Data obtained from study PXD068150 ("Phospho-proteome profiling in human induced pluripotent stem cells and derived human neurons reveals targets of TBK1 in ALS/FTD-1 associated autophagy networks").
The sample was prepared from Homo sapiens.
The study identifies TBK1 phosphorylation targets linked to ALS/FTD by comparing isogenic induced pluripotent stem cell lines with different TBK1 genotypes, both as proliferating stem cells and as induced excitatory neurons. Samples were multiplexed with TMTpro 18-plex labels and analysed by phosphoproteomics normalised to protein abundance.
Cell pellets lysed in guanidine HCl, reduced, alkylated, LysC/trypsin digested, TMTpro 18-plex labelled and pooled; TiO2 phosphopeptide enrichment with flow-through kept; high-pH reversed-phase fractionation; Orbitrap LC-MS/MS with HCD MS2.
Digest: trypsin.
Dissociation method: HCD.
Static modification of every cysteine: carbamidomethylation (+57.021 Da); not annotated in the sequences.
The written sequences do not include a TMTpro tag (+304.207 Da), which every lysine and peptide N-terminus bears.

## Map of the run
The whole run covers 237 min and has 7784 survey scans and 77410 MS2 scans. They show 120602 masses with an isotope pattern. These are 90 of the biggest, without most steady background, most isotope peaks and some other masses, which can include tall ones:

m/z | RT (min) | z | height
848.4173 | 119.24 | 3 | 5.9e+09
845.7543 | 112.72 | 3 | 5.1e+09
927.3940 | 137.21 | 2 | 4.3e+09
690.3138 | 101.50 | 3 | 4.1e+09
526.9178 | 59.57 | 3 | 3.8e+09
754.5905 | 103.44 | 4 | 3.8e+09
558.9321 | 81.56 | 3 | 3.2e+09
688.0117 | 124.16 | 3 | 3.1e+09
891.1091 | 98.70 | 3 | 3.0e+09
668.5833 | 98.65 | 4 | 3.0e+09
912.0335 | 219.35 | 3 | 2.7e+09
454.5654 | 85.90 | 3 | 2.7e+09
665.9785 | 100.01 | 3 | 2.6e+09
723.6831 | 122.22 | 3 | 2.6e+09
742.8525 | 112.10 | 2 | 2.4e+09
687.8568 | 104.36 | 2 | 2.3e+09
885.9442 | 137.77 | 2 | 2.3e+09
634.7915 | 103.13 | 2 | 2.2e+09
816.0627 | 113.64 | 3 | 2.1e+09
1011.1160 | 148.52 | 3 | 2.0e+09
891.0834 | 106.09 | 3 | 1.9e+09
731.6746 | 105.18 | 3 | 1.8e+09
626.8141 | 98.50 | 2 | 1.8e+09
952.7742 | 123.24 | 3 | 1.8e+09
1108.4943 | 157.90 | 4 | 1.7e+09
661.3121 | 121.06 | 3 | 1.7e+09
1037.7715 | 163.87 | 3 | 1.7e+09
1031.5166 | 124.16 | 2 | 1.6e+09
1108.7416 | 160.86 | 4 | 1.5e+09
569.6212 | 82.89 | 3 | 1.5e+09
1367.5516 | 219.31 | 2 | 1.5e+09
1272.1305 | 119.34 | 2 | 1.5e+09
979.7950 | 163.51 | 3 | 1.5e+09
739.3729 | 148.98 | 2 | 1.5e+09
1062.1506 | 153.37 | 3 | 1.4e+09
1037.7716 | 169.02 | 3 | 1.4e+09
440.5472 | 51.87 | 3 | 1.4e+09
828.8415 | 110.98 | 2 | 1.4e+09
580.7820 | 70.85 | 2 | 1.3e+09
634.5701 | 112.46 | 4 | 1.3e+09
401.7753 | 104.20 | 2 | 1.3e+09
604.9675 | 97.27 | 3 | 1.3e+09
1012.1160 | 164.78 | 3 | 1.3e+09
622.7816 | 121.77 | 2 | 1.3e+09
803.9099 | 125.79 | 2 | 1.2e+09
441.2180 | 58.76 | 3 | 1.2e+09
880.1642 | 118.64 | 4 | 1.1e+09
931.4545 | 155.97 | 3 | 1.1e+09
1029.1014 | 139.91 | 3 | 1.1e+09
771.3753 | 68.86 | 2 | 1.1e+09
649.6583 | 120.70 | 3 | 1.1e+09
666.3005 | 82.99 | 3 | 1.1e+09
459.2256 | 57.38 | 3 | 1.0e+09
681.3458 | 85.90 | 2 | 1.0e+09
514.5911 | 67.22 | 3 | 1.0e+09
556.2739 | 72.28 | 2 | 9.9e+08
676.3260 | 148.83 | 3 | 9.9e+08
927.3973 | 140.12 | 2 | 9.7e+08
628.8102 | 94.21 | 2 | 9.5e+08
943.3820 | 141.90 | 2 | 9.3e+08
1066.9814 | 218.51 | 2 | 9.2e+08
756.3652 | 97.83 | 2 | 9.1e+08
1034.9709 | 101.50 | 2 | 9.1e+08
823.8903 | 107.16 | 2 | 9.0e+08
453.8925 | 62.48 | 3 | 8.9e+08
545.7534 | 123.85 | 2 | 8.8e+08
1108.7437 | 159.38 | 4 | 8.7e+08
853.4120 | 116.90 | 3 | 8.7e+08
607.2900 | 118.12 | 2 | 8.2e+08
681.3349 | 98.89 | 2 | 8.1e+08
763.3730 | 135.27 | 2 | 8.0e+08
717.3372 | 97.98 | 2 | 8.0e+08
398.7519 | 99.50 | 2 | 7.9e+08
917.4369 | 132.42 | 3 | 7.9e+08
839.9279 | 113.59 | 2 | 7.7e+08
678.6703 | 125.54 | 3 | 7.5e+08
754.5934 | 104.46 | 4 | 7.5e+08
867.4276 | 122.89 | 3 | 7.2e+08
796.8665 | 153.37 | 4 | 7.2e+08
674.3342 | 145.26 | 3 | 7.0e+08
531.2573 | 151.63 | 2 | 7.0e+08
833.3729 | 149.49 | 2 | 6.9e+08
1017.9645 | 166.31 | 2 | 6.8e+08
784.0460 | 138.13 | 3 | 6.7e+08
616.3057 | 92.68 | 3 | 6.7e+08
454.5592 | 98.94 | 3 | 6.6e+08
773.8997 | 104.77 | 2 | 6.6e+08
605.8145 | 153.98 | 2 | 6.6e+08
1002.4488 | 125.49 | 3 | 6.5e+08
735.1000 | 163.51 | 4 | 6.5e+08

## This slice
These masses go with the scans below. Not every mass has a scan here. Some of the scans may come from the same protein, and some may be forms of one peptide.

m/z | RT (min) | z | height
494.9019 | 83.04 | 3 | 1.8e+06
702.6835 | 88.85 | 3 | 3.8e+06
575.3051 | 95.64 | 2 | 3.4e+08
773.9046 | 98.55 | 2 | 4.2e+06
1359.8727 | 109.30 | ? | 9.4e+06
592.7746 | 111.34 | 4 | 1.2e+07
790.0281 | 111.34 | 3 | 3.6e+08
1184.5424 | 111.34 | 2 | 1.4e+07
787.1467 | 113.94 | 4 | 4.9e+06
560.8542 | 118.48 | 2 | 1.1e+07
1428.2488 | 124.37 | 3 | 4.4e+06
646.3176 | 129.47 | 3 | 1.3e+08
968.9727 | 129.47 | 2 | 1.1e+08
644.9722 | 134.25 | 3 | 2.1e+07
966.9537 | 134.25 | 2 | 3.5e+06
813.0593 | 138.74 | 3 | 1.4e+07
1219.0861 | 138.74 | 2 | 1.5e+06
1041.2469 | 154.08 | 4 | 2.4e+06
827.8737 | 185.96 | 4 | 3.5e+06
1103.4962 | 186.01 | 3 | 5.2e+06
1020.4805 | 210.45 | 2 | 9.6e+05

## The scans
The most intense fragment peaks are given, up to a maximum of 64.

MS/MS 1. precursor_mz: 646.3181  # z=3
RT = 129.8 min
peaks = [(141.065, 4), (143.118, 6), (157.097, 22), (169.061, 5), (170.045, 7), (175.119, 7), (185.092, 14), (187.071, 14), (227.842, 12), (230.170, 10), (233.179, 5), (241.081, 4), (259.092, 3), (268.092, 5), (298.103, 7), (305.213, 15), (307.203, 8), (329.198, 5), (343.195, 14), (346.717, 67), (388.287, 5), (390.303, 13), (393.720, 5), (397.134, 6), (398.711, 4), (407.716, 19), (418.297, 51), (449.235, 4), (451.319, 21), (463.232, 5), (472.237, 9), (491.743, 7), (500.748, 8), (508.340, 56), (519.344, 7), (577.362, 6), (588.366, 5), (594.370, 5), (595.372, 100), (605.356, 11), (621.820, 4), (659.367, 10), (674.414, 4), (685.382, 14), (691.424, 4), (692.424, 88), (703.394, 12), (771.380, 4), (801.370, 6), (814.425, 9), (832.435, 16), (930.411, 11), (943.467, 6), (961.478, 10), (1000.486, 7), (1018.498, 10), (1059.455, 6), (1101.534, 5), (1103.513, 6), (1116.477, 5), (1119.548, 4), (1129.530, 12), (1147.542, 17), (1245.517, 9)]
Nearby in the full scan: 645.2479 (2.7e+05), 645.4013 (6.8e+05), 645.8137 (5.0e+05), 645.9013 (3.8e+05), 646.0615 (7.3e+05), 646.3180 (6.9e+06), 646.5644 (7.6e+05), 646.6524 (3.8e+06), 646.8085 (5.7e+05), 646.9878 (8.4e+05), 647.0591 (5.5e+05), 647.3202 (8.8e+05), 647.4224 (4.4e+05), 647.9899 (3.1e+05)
What it could be: {"LTS[Phospho]DEEGEPSGK": "98%"}
Labelled peaks:
157.10: int(PS-CO)
169.06: int(EG-H2O)
185.09: int(PS)
187.07: int(EG)
241.08: int(EE-H2O)
259.09: int(EE)
305.21: intact tag
346.72: y4^2+
390.30: a1
418.30: b1
451.32: y1
508.34: y2
519.34: b2
577.36: y3-H2O
588.37: b3-H3PO4
595.37: y3
674.41: y4-H2O
692.42: y4
703.39: b4-H3PO4
801.37: b4
832.44: b5-H3PO4
930.41: b5
961.48: b6-H3PO4
1018.50: b7-H3PO4
1059.46: b6
1116.48: b7
1119.55: y8-NH3
1147.54: b8-H3PO4
1245.52: b8

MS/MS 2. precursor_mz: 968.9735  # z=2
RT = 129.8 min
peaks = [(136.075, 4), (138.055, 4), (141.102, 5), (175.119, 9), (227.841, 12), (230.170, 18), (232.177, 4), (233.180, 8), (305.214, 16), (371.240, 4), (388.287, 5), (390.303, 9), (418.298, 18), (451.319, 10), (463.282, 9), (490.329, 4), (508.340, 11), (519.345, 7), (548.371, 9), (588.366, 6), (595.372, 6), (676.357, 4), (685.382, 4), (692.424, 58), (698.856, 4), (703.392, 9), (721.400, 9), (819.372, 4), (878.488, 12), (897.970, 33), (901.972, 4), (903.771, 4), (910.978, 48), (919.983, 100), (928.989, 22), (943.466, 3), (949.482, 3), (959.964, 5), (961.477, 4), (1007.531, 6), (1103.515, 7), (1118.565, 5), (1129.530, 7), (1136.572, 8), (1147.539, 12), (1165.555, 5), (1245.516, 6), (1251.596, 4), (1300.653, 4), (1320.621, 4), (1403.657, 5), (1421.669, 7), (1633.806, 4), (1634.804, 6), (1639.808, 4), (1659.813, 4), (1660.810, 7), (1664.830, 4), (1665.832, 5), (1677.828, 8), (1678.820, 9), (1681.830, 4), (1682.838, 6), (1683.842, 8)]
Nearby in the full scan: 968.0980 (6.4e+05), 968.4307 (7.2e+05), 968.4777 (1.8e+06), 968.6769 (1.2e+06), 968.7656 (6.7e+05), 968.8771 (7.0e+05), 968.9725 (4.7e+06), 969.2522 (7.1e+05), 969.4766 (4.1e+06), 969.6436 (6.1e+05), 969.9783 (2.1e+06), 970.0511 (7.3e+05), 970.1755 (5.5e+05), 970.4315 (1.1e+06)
The same neutral mass as scan 1, at another charge and at about the same time. The peaks in common include that scan's b1, b2, b8, y1, y2, y3 and y4.
What it could be: {"LTS[Phospho]DEEGEPSGK": "99%"}
Labelled peaks:
305.21: intact tag
390.30: a1
418.30: b1
451.32: y1
490.33: y2-H2O
508.34: y2
519.35: b2
588.37: b3-H3PO4
595.37: y3
692.42: y4
703.39: b4-H3PO4
878.49: y6
919.98: precursor-H3PO4^2+
959.96: precursor-H2O^2+
961.48: b6-H3PO4
1007.53: y7
1118.57: y8-H2O
1136.57: y8
1147.54: b8-H3PO4
1245.52: b8
1251.60: y9
1320.62: y10-H3PO4
1421.67: y11-H3PO4

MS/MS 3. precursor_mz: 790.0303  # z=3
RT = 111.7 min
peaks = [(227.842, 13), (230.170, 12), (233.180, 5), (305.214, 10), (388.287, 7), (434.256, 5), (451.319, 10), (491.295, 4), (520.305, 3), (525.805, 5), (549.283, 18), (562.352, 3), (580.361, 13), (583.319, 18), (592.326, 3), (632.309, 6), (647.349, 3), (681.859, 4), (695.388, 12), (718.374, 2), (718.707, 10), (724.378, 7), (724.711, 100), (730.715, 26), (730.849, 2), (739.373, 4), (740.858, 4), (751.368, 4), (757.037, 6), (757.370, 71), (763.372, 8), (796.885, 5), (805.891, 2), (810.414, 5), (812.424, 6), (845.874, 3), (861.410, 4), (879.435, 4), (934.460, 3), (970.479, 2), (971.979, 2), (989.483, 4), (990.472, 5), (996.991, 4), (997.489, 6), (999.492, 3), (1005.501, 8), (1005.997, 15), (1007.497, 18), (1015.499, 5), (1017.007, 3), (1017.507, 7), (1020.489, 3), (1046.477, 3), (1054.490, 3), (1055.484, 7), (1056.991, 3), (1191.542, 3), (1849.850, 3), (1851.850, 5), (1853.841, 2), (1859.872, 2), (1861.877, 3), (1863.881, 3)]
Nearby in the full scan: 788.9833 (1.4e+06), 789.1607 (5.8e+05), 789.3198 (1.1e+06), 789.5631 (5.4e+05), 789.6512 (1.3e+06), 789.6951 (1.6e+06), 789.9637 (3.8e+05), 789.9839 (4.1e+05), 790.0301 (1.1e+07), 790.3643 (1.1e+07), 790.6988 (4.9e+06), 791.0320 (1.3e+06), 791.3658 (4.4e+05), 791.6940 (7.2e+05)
What it could be: {"EDKS[Phospho]DQS[Phospho]DDEK": "99%"}
Labelled peaks:
305.21: intact tag
434.26: b1
451.32: y1
491.30: b3^2+
525.81: b4-H3PO4^2+
549.28: b2
562.35: y2-H2O
580.36: y2
583.32: b5-H3PO4^2+
632.31: b5^2+
647.35: b6-H3PO4^2+
695.39: y3
730.85: b7-H3PO4^2+
757.37: precursor-H3PO4^3+
810.41: y4
845.87: b9-H3PO4^2+
861.41: y9-H3PO4^2+
879.44: y5-H3PO4
1007.50: y6-H3PO4

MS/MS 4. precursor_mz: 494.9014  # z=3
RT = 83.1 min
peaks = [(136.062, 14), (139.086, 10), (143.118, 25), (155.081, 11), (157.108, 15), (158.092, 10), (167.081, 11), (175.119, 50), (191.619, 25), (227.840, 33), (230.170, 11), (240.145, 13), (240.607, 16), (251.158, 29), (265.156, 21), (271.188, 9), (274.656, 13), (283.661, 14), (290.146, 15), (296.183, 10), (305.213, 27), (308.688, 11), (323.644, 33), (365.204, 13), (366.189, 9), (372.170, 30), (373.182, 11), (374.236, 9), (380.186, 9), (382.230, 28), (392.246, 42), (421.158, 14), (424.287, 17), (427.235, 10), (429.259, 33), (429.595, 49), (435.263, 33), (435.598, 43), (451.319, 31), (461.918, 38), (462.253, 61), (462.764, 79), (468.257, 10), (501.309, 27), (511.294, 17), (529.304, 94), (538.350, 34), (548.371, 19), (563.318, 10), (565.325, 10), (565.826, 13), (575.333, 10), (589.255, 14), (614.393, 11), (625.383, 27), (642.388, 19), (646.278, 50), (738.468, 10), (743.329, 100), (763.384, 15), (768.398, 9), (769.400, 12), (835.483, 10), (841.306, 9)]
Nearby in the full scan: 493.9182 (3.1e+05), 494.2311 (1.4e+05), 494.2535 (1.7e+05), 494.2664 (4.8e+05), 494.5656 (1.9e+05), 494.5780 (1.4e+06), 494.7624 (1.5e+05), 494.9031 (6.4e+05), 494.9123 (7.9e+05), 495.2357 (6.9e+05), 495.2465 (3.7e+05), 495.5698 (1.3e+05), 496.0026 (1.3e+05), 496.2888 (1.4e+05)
What it could be: {"SHIPGSET[Phospho]DR": "90%", "SHIPGS[Phospho]ETDR": "10%"}
Labelled peaks for the leading candidate:
157.11: y1-H2O
158.09: y1-NH3
175.12: y1
265.16: b2^2+
290.15: y2
305.21: intact tag
323.64: y6-H3PO4^2+
372.17: y7-H3PO4^2+
373.18: y3-H3PO4
392.25: b1
421.16: y7^2+
501.31: a2
511.29: b2-H2O
529.30: b2
589.26: y5-H3PO4
614.39: a3
642.39: b3
646.28: y6-H3PO4
743.33: y7-H3PO4
841.31: y7

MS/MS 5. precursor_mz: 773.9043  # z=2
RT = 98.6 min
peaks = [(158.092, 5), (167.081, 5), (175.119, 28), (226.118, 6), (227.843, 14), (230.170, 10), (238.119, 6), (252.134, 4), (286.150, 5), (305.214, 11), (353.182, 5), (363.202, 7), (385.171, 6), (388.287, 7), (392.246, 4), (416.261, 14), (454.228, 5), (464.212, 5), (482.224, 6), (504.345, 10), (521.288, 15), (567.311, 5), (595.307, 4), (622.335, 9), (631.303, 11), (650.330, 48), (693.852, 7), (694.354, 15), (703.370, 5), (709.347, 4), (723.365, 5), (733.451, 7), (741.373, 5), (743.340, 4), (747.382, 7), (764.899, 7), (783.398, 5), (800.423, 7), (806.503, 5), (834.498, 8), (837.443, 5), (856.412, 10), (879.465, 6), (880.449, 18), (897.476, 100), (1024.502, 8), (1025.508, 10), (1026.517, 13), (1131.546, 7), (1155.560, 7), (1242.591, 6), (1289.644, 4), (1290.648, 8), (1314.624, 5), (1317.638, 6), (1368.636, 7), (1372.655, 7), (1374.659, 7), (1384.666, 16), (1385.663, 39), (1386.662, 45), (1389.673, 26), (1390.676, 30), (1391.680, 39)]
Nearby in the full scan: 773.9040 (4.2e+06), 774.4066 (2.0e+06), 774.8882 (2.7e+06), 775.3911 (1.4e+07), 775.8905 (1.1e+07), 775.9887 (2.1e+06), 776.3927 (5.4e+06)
What it could be: {"SEEPPGTELQR": "99%"}
Labelled peaks:
158.09: y1-NH3
175.12: y1
252.13: int(PPG)
286.15: y2-NH3
305.21: intact tag
353.18: int(PPGT)
385.17: int(PGTE)
392.25: b1
416.26: y3
482.22: int(PPGTE)
521.29: b2
595.31: int(PPGTEL)
622.34: a3
650.33: b3
703.37: y6
747.38: b4
764.90: precursor-H2O^2+
783.40: y7-NH3
800.42: y7
879.47: y8-H2O
880.45: y8-NH3
897.48: y8
1026.52: y9
1131.55: b8
1155.56: y10

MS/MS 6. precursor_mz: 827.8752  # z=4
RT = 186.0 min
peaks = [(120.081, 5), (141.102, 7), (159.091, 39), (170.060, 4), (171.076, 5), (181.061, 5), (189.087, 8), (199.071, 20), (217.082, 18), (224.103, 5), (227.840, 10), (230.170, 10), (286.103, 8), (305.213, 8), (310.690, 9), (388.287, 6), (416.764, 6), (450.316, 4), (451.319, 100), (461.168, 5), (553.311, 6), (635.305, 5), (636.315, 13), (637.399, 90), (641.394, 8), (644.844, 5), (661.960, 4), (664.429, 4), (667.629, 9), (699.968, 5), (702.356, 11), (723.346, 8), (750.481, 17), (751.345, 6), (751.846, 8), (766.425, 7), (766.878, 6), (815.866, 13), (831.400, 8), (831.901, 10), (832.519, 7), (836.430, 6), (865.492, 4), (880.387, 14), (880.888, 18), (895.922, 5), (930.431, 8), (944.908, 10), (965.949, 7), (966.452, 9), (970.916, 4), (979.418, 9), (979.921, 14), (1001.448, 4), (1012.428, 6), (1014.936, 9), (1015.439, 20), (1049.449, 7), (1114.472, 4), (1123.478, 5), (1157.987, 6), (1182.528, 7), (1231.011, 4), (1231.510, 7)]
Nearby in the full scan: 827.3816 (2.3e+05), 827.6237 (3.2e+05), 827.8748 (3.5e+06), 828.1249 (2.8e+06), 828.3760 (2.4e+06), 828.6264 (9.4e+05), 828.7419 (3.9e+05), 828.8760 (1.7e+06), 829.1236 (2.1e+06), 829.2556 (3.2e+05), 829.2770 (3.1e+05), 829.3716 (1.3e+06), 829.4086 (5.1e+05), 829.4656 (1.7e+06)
What it could be: {"SEDSLLRNS[Phospho]DEEES[Phospho]ASESELWK": "85%", "SEDSLLRNS[Phospho]DEEESAS[Phospho]ESELWK": "5%"}
Labelled peaks for the leading candidate:
159.09: imm. W
189.09: int(SE-CO)
199.07: int(SE-H2O)
217.08: int(SE)
305.21: intact tag
310.69: y2-NH3^2+
451.32: y1
553.31: b7^2+
636.32: b3
637.40: y2
644.84: b9-H3PO4^2+
702.36: b10-H3PO4^2+
723.35: b4
750.48: y3
751.35: b10^2+
751.85: b10^2+ isotope
766.88: b11-H3PO4^2+
815.87: b11^2+
831.40: b12-H3PO4^2+
831.90: b12-H3PO4^2+ isotope
836.43: b5
880.39: b12^2+
880.89: b12^2+ isotope
895.92: b13-H3PO4^2+
944.91: b13^2+
979.42: b14-H3PO4^2+
979.92: b14-H3PO4^2+ isotope
1014.94: b15-H3PO4^2+
1015.44: b15-H3PO4^2+ isotope
1231.01: b19-H3PO4^2+
1231.51: b19-H3PO4^2+ isotope

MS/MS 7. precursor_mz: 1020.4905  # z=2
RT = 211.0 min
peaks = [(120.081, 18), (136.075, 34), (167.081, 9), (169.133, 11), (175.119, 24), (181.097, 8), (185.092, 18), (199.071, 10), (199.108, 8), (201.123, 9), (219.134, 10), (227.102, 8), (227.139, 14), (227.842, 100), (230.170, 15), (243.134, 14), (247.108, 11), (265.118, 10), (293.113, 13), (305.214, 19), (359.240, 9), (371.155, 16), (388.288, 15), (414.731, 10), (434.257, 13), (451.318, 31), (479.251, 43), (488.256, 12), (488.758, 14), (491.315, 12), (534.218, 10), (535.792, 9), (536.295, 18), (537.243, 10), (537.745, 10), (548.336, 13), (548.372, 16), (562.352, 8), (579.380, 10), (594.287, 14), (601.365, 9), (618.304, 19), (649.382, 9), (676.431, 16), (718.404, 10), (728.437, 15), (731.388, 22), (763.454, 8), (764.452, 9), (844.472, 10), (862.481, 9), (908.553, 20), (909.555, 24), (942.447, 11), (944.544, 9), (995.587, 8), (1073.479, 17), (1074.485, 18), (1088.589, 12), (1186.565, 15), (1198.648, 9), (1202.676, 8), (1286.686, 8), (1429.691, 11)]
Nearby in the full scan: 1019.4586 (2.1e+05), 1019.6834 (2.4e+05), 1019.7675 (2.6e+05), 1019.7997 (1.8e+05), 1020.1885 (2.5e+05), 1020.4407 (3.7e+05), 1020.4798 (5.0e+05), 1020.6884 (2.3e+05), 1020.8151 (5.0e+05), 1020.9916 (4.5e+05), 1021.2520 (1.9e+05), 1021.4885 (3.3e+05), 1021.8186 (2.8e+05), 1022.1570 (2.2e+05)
What it could be: {"SVGTS[Phospho]QELLEYETTV": "90%"}
Labelled peaks:
136.08: imm. Y
201.12: y2-H2O
219.13: y2
305.21: intact tag
491.32: b2
548.34: b3
649.38: b4
718.40: b5-H3PO4
1073.48: b7
1074.49: b7 isotope
1088.59: b8-H3PO4
1186.57: b8

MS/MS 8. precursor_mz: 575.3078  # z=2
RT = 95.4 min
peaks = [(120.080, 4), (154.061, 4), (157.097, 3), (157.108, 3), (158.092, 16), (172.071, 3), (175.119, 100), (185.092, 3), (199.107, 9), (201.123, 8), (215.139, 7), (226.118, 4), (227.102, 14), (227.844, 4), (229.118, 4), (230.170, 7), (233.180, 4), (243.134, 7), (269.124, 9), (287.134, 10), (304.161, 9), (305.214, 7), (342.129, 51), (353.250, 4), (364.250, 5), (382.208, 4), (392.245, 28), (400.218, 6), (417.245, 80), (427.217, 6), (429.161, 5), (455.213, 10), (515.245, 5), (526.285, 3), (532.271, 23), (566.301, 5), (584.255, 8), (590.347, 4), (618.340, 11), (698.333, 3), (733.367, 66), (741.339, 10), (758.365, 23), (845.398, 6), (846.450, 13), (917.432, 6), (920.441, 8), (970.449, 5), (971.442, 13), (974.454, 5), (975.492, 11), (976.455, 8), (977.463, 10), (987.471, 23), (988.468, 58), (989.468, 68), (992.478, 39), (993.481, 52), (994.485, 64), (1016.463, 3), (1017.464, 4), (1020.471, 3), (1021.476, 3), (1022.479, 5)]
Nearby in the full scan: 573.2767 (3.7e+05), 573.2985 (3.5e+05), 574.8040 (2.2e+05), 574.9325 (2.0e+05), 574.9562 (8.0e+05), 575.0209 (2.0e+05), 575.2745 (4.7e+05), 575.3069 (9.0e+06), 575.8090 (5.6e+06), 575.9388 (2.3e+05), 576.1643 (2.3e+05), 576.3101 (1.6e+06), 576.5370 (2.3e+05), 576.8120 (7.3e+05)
What it could be: {"SPEDLER": "99%"}
Labelled peaks:
157.11: y1-H2O
158.09: y1-NH3
175.12: y1
199.11: int(PE-CO)
201.12: int(DL-CO)
215.14: int(LE-CO)
227.10: int(PE)
229.12: int(DL)
243.13: int(LE)
287.13: y2-NH3
304.16: y2
305.21: intact tag
342.13: int(PED)
364.25: a1
392.25: b1
400.22: y3-NH3
417.25: y3
455.21: int(PEDL)
515.25: y4-NH3
532.27: y4
566.30: precursor-H2O^2+
584.26: int(PEDLE)
590.35: a3
618.34: b3
733.37: b4
741.34: y6-NH3
758.37: y6
846.45: b5
975.49: b6

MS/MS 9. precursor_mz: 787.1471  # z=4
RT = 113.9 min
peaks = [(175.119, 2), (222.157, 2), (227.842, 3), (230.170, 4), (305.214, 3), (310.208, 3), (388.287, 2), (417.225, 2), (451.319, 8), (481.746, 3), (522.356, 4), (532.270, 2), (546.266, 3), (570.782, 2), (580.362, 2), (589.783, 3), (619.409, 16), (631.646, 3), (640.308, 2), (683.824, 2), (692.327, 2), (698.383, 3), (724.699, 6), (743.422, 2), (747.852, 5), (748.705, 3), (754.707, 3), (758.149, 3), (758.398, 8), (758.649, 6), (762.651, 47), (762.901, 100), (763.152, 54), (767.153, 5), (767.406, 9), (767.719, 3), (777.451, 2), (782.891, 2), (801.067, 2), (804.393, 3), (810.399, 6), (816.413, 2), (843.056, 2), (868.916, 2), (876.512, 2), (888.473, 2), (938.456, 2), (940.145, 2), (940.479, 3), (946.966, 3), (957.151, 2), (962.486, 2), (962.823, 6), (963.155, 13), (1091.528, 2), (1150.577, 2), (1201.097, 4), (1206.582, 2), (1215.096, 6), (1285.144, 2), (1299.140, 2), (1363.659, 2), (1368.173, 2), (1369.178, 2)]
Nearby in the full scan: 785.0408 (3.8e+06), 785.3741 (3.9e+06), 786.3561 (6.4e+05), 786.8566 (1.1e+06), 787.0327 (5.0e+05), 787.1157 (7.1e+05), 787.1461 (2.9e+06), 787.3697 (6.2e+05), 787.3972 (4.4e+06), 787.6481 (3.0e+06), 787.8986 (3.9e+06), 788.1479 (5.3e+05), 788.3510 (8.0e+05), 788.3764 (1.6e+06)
What it could be: {"RNEEEESTSQIERPLS[Phospho]QEPAK": "99%"}
Labelled peaks:
305.21: intact tag
310.21: y3^2+
417.23: b4^2+
451.32: y1
481.75: b5^2+
522.36: y2
546.27: b6^2+
589.78: b7^2+
619.41: y3
631.65: b13^3+
640.31: b8^2+
683.82: b9^2+
747.85: b10^2+
762.65: precursor-H3PO4^4+
762.90: precursor-H3PO4^4+ isotope
763.15: precursor-H3PO4^4+ 2nd isotope
777.45: y11-H3PO4^2+
782.89: precursor-NH3^4+
804.39: b11^2+
816.41: b4-NH3
843.06: b18^3+
868.92: b12^2+
876.51: y5
938.46: b13-NH3^2+
946.97: b13^2+
962.49: b5
1091.53: b6
1150.58: b17-H3PO4^2+
1215.10: b18-H3PO4^2+
1299.14: b20-H3PO4^2+

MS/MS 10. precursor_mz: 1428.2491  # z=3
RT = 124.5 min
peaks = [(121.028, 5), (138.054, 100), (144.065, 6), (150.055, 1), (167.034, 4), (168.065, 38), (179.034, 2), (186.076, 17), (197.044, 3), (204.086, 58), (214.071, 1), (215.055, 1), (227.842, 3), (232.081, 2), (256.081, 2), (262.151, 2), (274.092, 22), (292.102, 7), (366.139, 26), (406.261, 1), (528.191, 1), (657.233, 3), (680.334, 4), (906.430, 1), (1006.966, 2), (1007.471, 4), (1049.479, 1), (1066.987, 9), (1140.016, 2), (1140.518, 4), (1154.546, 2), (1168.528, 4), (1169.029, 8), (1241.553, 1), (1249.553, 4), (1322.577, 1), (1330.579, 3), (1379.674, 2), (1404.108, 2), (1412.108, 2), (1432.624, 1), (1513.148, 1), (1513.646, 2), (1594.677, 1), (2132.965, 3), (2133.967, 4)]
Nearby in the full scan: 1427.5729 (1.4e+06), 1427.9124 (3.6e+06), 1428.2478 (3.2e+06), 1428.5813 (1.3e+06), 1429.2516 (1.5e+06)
What it could be: {"TCNPETFPSSN[Glycan:HexNAc4Hex5Fuc1NeuAc2]ESR as its M+2 isotope": "90%"}
Labelled peaks:
138.05: ox HexNAc fragment
144.07: ox HexNAc fragment
168.07: ox HexNAc-2H2O
186.08: ox HexNAc-H2O
204.09: ox HexNAc
262.15: y2
274.09: ox NeuAc-H2O
292.10: ox NeuAc
366.14: ox HexHexNAc
406.26: b1
528.19: ox Hex2HexNAc
657.23: ox HexHexNAcNeuAc
680.33: b3
906.43: b5
1007.47: b6
1066.99: Y1^2+
1140.02: Y1+Fuc^2+
1140.52: Y1+Fuc^2+ isotope
1154.55: b7
1168.53: Y2^2+
1169.03: Y2^2+ isotope
1241.55: Y2+Fuc^2+
1249.55: Y3^2+
1330.58: Y4^2+
2132.97: Y1
2133.97: Y1 isotope

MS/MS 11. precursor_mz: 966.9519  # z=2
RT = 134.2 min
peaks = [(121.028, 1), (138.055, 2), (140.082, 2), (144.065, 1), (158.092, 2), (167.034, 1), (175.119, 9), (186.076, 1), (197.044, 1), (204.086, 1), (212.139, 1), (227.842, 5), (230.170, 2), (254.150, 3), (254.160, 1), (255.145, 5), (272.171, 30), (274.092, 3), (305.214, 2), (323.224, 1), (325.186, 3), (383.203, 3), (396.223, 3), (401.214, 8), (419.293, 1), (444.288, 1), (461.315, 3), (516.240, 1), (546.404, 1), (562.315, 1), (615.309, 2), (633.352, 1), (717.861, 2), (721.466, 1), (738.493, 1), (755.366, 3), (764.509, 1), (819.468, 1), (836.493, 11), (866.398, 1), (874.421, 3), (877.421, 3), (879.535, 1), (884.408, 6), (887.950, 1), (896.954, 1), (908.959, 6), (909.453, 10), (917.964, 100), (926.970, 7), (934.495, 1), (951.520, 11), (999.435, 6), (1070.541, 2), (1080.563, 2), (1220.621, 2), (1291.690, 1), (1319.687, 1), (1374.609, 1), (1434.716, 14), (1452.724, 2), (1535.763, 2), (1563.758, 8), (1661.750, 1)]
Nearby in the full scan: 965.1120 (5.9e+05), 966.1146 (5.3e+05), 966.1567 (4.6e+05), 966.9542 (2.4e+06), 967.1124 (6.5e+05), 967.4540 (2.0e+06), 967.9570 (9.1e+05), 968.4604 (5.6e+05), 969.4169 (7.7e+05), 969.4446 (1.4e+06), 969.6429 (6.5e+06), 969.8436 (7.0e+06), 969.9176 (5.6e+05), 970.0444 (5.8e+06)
What it could be: {"RLFDDEAS[Phospho]VDEPR": "99%"}
Labelled peaks:
158.09: y1-NH3
175.12: y1
254.16: y2-H2O
255.15: y2-NH3
272.17: y2
305.21: intact tag
383.20: y3-H2O
401.21: y3
461.32: b1
516.24: y4
546.40: a2
615.31: y5
717.86: b10-H3PO4^2+
721.47: b3
755.37: y7-H3PO4
819.47: b4-NH3
836.49: b4
884.41: y8-H3PO4
917.96: precursor-H3PO4^2+
934.50: b5-NH3
951.52: b5
999.44: y9-H3PO4
1080.56: b6
1220.62: b8-H3PO4
1319.69: b9-H3PO4
1374.61: y12-H3PO4
1434.72: b10-H3PO4
1563.76: b11-H3PO4
1661.75: b11

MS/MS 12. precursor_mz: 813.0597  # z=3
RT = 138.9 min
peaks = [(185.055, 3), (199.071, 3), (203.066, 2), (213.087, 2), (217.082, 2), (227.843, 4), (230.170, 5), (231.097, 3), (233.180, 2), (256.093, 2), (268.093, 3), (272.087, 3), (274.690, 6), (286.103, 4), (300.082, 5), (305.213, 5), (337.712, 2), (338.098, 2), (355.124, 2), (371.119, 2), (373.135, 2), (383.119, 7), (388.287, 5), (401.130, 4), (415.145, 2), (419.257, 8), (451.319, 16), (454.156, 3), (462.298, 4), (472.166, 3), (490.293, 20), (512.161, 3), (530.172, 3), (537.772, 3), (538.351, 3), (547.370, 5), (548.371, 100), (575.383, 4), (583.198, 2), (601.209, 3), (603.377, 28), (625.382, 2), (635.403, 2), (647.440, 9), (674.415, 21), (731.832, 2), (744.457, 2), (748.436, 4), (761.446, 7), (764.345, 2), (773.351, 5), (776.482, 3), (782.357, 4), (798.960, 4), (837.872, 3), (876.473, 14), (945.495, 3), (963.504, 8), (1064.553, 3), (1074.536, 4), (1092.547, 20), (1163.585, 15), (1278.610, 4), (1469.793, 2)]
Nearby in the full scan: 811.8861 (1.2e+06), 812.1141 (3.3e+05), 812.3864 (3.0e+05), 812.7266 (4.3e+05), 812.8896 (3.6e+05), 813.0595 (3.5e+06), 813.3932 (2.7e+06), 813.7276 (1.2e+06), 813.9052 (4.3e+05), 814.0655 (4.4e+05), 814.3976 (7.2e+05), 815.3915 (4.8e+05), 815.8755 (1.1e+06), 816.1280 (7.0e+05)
What it could be: {"NAIASDSEADS[Phospho]DTEVPK": "85%", "NAIASDSEADSDT[Phospho]EVPK": "15%"}
Labelled peaks for the leading candidate:
185.06: int(SD-H2O)
199.07: int(SE-H2O)
203.07: int(SD)
213.09: int(TE-H2O)
217.08: int(SE)
231.10: int(TE)
274.69: y2^2+
305.21: intact tag
419.26: b1
451.32: y1
462.30: a2
490.29: b2
548.37: y2
575.38: a3
603.38: b3
647.44: y3
674.42: b4
761.45: b5
776.48: y4
876.47: b6
945.50: b7-H2O
963.50: b7
1064.55: a8
1074.54: b8-H2O
1092.55: b8
1163.59: b9
1278.61: b10

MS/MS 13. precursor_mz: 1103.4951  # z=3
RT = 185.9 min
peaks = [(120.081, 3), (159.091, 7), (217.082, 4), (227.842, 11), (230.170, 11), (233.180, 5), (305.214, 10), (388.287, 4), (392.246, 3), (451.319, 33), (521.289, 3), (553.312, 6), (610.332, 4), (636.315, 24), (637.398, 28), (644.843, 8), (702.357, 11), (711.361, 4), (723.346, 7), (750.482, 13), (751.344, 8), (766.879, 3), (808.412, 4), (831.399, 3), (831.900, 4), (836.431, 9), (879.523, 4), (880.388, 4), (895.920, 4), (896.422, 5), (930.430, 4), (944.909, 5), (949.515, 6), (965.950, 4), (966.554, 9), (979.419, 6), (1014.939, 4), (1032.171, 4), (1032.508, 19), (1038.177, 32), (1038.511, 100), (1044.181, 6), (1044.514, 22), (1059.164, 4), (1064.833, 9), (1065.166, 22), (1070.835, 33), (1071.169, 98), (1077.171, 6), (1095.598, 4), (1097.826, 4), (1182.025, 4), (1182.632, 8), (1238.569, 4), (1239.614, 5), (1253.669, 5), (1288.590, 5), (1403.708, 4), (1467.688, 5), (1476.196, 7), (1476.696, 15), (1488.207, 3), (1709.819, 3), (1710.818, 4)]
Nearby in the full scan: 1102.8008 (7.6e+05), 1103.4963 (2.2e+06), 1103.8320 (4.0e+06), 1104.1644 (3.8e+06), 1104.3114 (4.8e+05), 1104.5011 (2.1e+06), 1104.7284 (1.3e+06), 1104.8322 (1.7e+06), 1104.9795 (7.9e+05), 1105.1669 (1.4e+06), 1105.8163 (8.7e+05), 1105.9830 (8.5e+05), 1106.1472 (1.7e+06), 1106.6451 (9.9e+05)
The same neutral mass as scan 6, in a different charge state and at about the same time. The peaks in common include scan 6's b5, b7^2+, b10^2+, b12^2+, b13^2+, y1, y2 and y3.
What it could be: {"SEDSLLRNS[Phospho]DEEES[Phospho]ASESELWK": "99%"}
Labelled peaks:
159.09: imm. W
305.21: intact tag
392.25: b1
451.32: y1
521.29: b2
553.31: b7^2+
610.33: b8^2+
636.32: b3
637.40: y2
644.84: b9-H3PO4^2+
702.36: b10-H3PO4^2+
723.35: b4
750.48: y3
751.34: b10^2+
766.88: b11-H3PO4^2+
831.40: b12-H3PO4^2+
831.90: b12-H3PO4^2+ isotope
836.43: b5
879.52: y4
880.39: b12^2+
895.92: b13-H3PO4^2+
896.42: b13-H3PO4^2+ isotope
944.91: b13^2+
949.52: b6
966.55: y5
979.42: b14-H3PO4^2+
1014.94: b15-H3PO4^2+
1070.84: precursor-H3PO4^3+
1071.17: precursor-H3PO4^3+ isotope
1095.60: y6
1097.83: precursor-NH3^3+
1182.63: y7
1253.67: y8
1403.71: b10-H3PO4
1709.82: y12-H3PO4
1710.82: y12-H3PO4 isotope

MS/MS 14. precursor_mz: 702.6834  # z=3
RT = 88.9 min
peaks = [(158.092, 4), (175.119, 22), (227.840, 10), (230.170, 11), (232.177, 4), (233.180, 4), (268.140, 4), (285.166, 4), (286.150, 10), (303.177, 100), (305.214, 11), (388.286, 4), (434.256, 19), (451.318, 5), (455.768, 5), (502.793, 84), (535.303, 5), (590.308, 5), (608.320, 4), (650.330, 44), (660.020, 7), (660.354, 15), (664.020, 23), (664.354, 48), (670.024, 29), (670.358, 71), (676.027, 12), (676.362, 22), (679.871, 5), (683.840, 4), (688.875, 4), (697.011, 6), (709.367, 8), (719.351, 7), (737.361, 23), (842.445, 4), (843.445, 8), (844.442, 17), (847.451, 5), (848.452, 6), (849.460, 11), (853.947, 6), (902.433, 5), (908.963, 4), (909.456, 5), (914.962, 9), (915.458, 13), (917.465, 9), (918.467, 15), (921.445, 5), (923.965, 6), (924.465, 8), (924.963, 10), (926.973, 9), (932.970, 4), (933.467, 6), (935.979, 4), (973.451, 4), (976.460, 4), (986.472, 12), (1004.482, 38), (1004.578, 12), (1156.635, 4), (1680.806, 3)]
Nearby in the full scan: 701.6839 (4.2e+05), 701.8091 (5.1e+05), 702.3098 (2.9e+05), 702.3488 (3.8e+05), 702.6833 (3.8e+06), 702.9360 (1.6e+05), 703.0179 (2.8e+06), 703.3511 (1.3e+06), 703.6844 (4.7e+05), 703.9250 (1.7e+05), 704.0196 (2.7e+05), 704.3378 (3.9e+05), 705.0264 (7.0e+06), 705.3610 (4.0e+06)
What it could be: {"ETDSPST[Phospho]PGKDQR": "95%"}
Labelled peaks:
158.09: y1-NH3
175.12: y1
285.17: y2-H2O
286.15: y2-NH3
303.18: y2
305.21: intact tag
434.26: b1
502.79: y6^2+
535.30: b2
650.33: b3
670.02: precursor-H3PO4^3+
679.87: y10-H3PO4^2+
697.01: precursor-NH3^3+
709.37: a4
719.35: b4-H2O
737.36: b4
902.43: b11^2+
921.45: b6
1004.48: b7-H3PO4
1004.58: y6

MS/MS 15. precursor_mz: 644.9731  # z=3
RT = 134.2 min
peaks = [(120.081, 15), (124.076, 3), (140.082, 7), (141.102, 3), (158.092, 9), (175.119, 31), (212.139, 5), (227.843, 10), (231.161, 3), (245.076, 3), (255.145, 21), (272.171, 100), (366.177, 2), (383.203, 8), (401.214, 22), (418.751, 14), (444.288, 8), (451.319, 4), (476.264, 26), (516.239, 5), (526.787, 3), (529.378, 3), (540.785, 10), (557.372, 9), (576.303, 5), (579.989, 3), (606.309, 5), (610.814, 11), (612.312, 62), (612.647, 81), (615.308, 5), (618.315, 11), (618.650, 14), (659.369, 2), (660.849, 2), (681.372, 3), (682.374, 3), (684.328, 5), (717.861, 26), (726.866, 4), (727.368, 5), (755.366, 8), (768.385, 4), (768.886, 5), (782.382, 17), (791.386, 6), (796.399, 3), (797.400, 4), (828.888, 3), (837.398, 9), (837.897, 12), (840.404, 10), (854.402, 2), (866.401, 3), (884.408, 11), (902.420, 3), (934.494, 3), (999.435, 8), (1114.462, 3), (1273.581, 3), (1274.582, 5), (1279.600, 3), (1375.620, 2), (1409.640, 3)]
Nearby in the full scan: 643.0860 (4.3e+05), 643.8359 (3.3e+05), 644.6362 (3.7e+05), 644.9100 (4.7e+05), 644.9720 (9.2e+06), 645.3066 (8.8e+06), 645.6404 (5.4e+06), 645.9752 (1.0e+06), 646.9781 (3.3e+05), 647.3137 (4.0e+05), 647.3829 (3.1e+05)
The same neutral mass as scan 11, in a different charge state and at about the same time. The peaks in common include that scan's y1, y2, y3, y4 and y5.
What it could be: {"RLFDDEAS[Phospho]VDEPR": "99%"}
Labelled peaks:
120.08: imm. F
158.09: y1-NH3
175.12: y1
231.16: b1^2+
245.08: int(DE)
255.15: y2-NH3
272.17: y2
383.20: y3-H2O
401.21: y3
418.75: b4^2+
476.26: b5^2+
516.24: y4
540.79: b6^2+
557.37: b2-NH3
576.30: b7^2+
610.81: b8-H3PO4^2+
612.31: precursor-H3PO4^3+
612.65: precursor-H3PO4^3+ isotope
615.31: y5
684.33: y6-H3PO4
717.86: b10-H3PO4^2+
755.37: y7-H3PO4
782.38: b11-H3PO4^2+
884.41: y8-H3PO4
934.49: b5-NH3
999.44: y9-H3PO4
1114.46: y10-H3PO4

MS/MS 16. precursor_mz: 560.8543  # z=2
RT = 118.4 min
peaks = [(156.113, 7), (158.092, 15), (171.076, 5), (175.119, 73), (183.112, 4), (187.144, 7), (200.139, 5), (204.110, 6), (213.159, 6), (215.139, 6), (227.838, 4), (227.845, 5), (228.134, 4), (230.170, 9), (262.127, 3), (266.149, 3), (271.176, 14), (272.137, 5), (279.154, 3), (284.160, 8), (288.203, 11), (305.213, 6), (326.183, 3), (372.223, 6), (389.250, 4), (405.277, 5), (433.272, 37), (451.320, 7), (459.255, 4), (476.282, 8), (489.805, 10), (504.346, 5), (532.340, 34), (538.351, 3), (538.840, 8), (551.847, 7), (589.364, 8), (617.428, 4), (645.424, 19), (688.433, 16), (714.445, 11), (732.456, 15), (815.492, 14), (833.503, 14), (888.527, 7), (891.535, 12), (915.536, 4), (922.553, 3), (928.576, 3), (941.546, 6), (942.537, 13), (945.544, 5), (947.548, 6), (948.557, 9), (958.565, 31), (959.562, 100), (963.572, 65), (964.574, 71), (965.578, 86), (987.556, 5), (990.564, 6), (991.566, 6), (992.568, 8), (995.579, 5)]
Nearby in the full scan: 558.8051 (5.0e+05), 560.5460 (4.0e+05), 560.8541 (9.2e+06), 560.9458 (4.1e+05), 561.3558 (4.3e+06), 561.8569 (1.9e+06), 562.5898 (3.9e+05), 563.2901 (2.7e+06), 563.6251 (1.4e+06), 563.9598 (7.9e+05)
What it could be: {"QVLSTLR": "99%"}
Labelled peaks:
158.09: y1-NH3
175.12: y1
271.18: y2-NH3
288.20: y2
305.21: intact tag
372.22: y3-NH3
389.25: y3
405.28: a1
433.27: b1
459.26: y4-NH3
476.28: y4
504.35: a2
532.34: b2
551.85: precursor-H2O^2+
589.36: y5
617.43: a3
645.42: b3
688.43: y6
714.45: b4-H2O
732.46: b4
815.49: b5-H2O
833.50: b5
928.58: b6-H2O

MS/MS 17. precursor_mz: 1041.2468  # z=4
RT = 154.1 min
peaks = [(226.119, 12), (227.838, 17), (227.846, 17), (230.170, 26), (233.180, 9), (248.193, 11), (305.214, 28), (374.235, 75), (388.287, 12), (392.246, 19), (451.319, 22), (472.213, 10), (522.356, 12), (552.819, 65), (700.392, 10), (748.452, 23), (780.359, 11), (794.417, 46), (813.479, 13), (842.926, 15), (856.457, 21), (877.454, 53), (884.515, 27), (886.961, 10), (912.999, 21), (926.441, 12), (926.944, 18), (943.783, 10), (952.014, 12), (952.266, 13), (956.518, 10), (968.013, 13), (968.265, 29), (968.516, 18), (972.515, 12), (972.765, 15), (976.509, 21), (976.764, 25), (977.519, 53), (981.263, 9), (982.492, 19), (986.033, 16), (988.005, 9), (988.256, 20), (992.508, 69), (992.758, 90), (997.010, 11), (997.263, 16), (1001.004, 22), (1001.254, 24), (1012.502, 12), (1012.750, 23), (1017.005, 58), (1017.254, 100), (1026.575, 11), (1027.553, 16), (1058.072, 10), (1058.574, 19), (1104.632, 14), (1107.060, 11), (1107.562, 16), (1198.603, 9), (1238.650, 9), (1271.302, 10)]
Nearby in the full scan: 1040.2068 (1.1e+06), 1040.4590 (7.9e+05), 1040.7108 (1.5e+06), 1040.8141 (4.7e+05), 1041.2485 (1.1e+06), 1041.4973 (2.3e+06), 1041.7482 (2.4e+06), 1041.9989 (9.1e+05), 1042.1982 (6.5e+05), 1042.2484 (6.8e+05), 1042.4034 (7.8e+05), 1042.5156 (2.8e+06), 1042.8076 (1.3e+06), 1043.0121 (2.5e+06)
What it could be: {"S[Phospho]PQTLAPVGEDAM[Oxidation]KT[Phospho]PS[Phospho]PAAEDAREPEAK": "85%"}
Labelled peaks:
305.21: intact tag
451.32: y1
472.21: b1
522.36: y2
552.82: y7^2+
700.39: b4-H3PO4
748.45: y4
780.36: b4-H2O
794.42: y12^2+
813.48: b5-H3PO4
877.45: y14-H3PO4^2+
884.52: b6-H3PO4
926.44: y14^2+
926.94: y14^2+ isotope
982.49: b6
1104.63: y7
1107.06: b15-H3PO4^2+
1107.56: b15-H3PO4^2+ isotope

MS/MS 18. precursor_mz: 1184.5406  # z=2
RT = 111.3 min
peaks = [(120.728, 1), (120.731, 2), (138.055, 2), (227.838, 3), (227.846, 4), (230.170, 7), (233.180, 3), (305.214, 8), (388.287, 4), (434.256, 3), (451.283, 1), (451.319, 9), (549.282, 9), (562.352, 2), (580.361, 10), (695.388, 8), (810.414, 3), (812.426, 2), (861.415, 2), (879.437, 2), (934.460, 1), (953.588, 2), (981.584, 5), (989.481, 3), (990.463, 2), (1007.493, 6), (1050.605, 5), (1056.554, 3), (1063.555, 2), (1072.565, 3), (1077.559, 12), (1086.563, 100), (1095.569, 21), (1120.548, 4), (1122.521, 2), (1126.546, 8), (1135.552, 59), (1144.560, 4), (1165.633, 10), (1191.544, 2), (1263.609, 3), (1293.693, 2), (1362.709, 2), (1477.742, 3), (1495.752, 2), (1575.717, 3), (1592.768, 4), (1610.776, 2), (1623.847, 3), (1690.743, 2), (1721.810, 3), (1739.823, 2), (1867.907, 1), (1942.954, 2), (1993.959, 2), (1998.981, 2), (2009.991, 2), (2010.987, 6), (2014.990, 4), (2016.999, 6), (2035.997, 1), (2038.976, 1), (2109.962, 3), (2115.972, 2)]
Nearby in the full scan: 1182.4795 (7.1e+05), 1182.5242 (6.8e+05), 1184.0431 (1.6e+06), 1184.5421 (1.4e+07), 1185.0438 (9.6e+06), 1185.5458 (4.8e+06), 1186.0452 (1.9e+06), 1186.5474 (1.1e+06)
The same neutral mass as scan 3, in a different charge state and at about the same time. Shared peaks include scan 3's b1, b2, y1, y2, y3 and y4.
What it could be: {"EDKS[Phospho]DQS[Phospho]DDEK": "99%"}
Labelled peaks:
305.21: intact tag
434.26: b1
451.32: y1
549.28: b2
562.35: y2-H2O
580.36: y2
695.39: y3
810.41: y4
861.42: y9-H3PO4^2+
879.44: y5-H3PO4
953.59: a3
981.58: b3
1007.49: y6-H3PO4
1050.61: b4-H3PO4
1122.52: y7-H3PO4
1135.55: precursor-H3PO4^2+
1165.63: b5-H3PO4
1263.61: b5
1293.69: b6-H3PO4
1575.72: b8-H3PO4
1690.74: b9-H3PO4
1721.81: y9-H3PO4

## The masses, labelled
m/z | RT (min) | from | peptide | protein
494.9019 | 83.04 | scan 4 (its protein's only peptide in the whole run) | SHIPGSET[Phospho]DR (site uncertain) | BRWD1 (rests on one peptide)
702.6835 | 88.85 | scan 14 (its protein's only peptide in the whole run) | ETDSPST[Phospho]PGKDQR | RAI1 (rests on one peptide)
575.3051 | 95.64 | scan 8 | SPEDLER | GPI (or a close relative)
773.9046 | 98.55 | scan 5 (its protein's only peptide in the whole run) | SEEPPGTELQR | SECISBP2 (rests on one peptide)
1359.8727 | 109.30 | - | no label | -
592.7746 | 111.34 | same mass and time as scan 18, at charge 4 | EDKS[Phospho]DQS[Phospho]DDEK | LEO1
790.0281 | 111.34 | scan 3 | EDKS[Phospho]DQS[Phospho]DDEK | LEO1
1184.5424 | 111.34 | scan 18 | EDKS[Phospho]DQS[Phospho]DDEK | LEO1
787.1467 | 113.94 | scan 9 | RNEEEESTSQIERPLS[Phospho]QEPAK | RBM34
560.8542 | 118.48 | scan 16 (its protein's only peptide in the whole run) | QVLSTLR | ARMC6 (rests on one peptide)
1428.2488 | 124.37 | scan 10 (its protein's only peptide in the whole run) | TCNPETFPSSN[Glycan:HexNAc4Hex5Fuc1NeuAc2]ESR as its M+2 isotope | SLC44A2 (rests on one peptide)
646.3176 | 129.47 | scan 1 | LTS[Phospho]DEEGEPSGK | LEO1
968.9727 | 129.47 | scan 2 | LTS[Phospho]DEEGEPSGK | LEO1
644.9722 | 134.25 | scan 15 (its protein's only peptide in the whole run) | RLFDDEAS[Phospho]VDEPR | PATJ (rests on one peptide)
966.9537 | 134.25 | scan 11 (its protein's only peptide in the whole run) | RLFDDEAS[Phospho]VDEPR | PATJ (rests on one peptide)
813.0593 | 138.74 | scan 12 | NAIASDSEADS[Phospho]DTEVPK (site uncertain) | LEO1
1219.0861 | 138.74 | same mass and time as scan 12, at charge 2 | NAIASDSEADS[Phospho]DTEVPK (site uncertain) | LEO1
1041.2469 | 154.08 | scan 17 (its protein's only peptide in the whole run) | S[Phospho]PQTLAPVGEDAM[Oxidation]KT[Phospho]PS[Phospho]PAAEDAREPEAK | SYMPK (rests on one peptide)
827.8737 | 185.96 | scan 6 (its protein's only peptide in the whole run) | SEDSLLRNS[Phospho]DEEES[Phospho]ASESELWK (site uncertain) | FRA10AC1 (rests on one peptide)
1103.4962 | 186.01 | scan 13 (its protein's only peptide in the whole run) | SEDSLLRNS[Phospho]DEEES[Phospho]ASESELWK | FRA10AC1 (rests on one peptide)
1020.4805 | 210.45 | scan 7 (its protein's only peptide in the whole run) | SVGTS[Phospho]QELLEYETTV | XKR7 (rests on one peptide)

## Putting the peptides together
- Scans 1, 2, 3, 12 and 18: 3 peptides of RNA polymerase-associated protein LEO1 (LEO1, Q8WVC0). These scans cover residues 148-158, 290-306 and 628-639 of its 666 residues.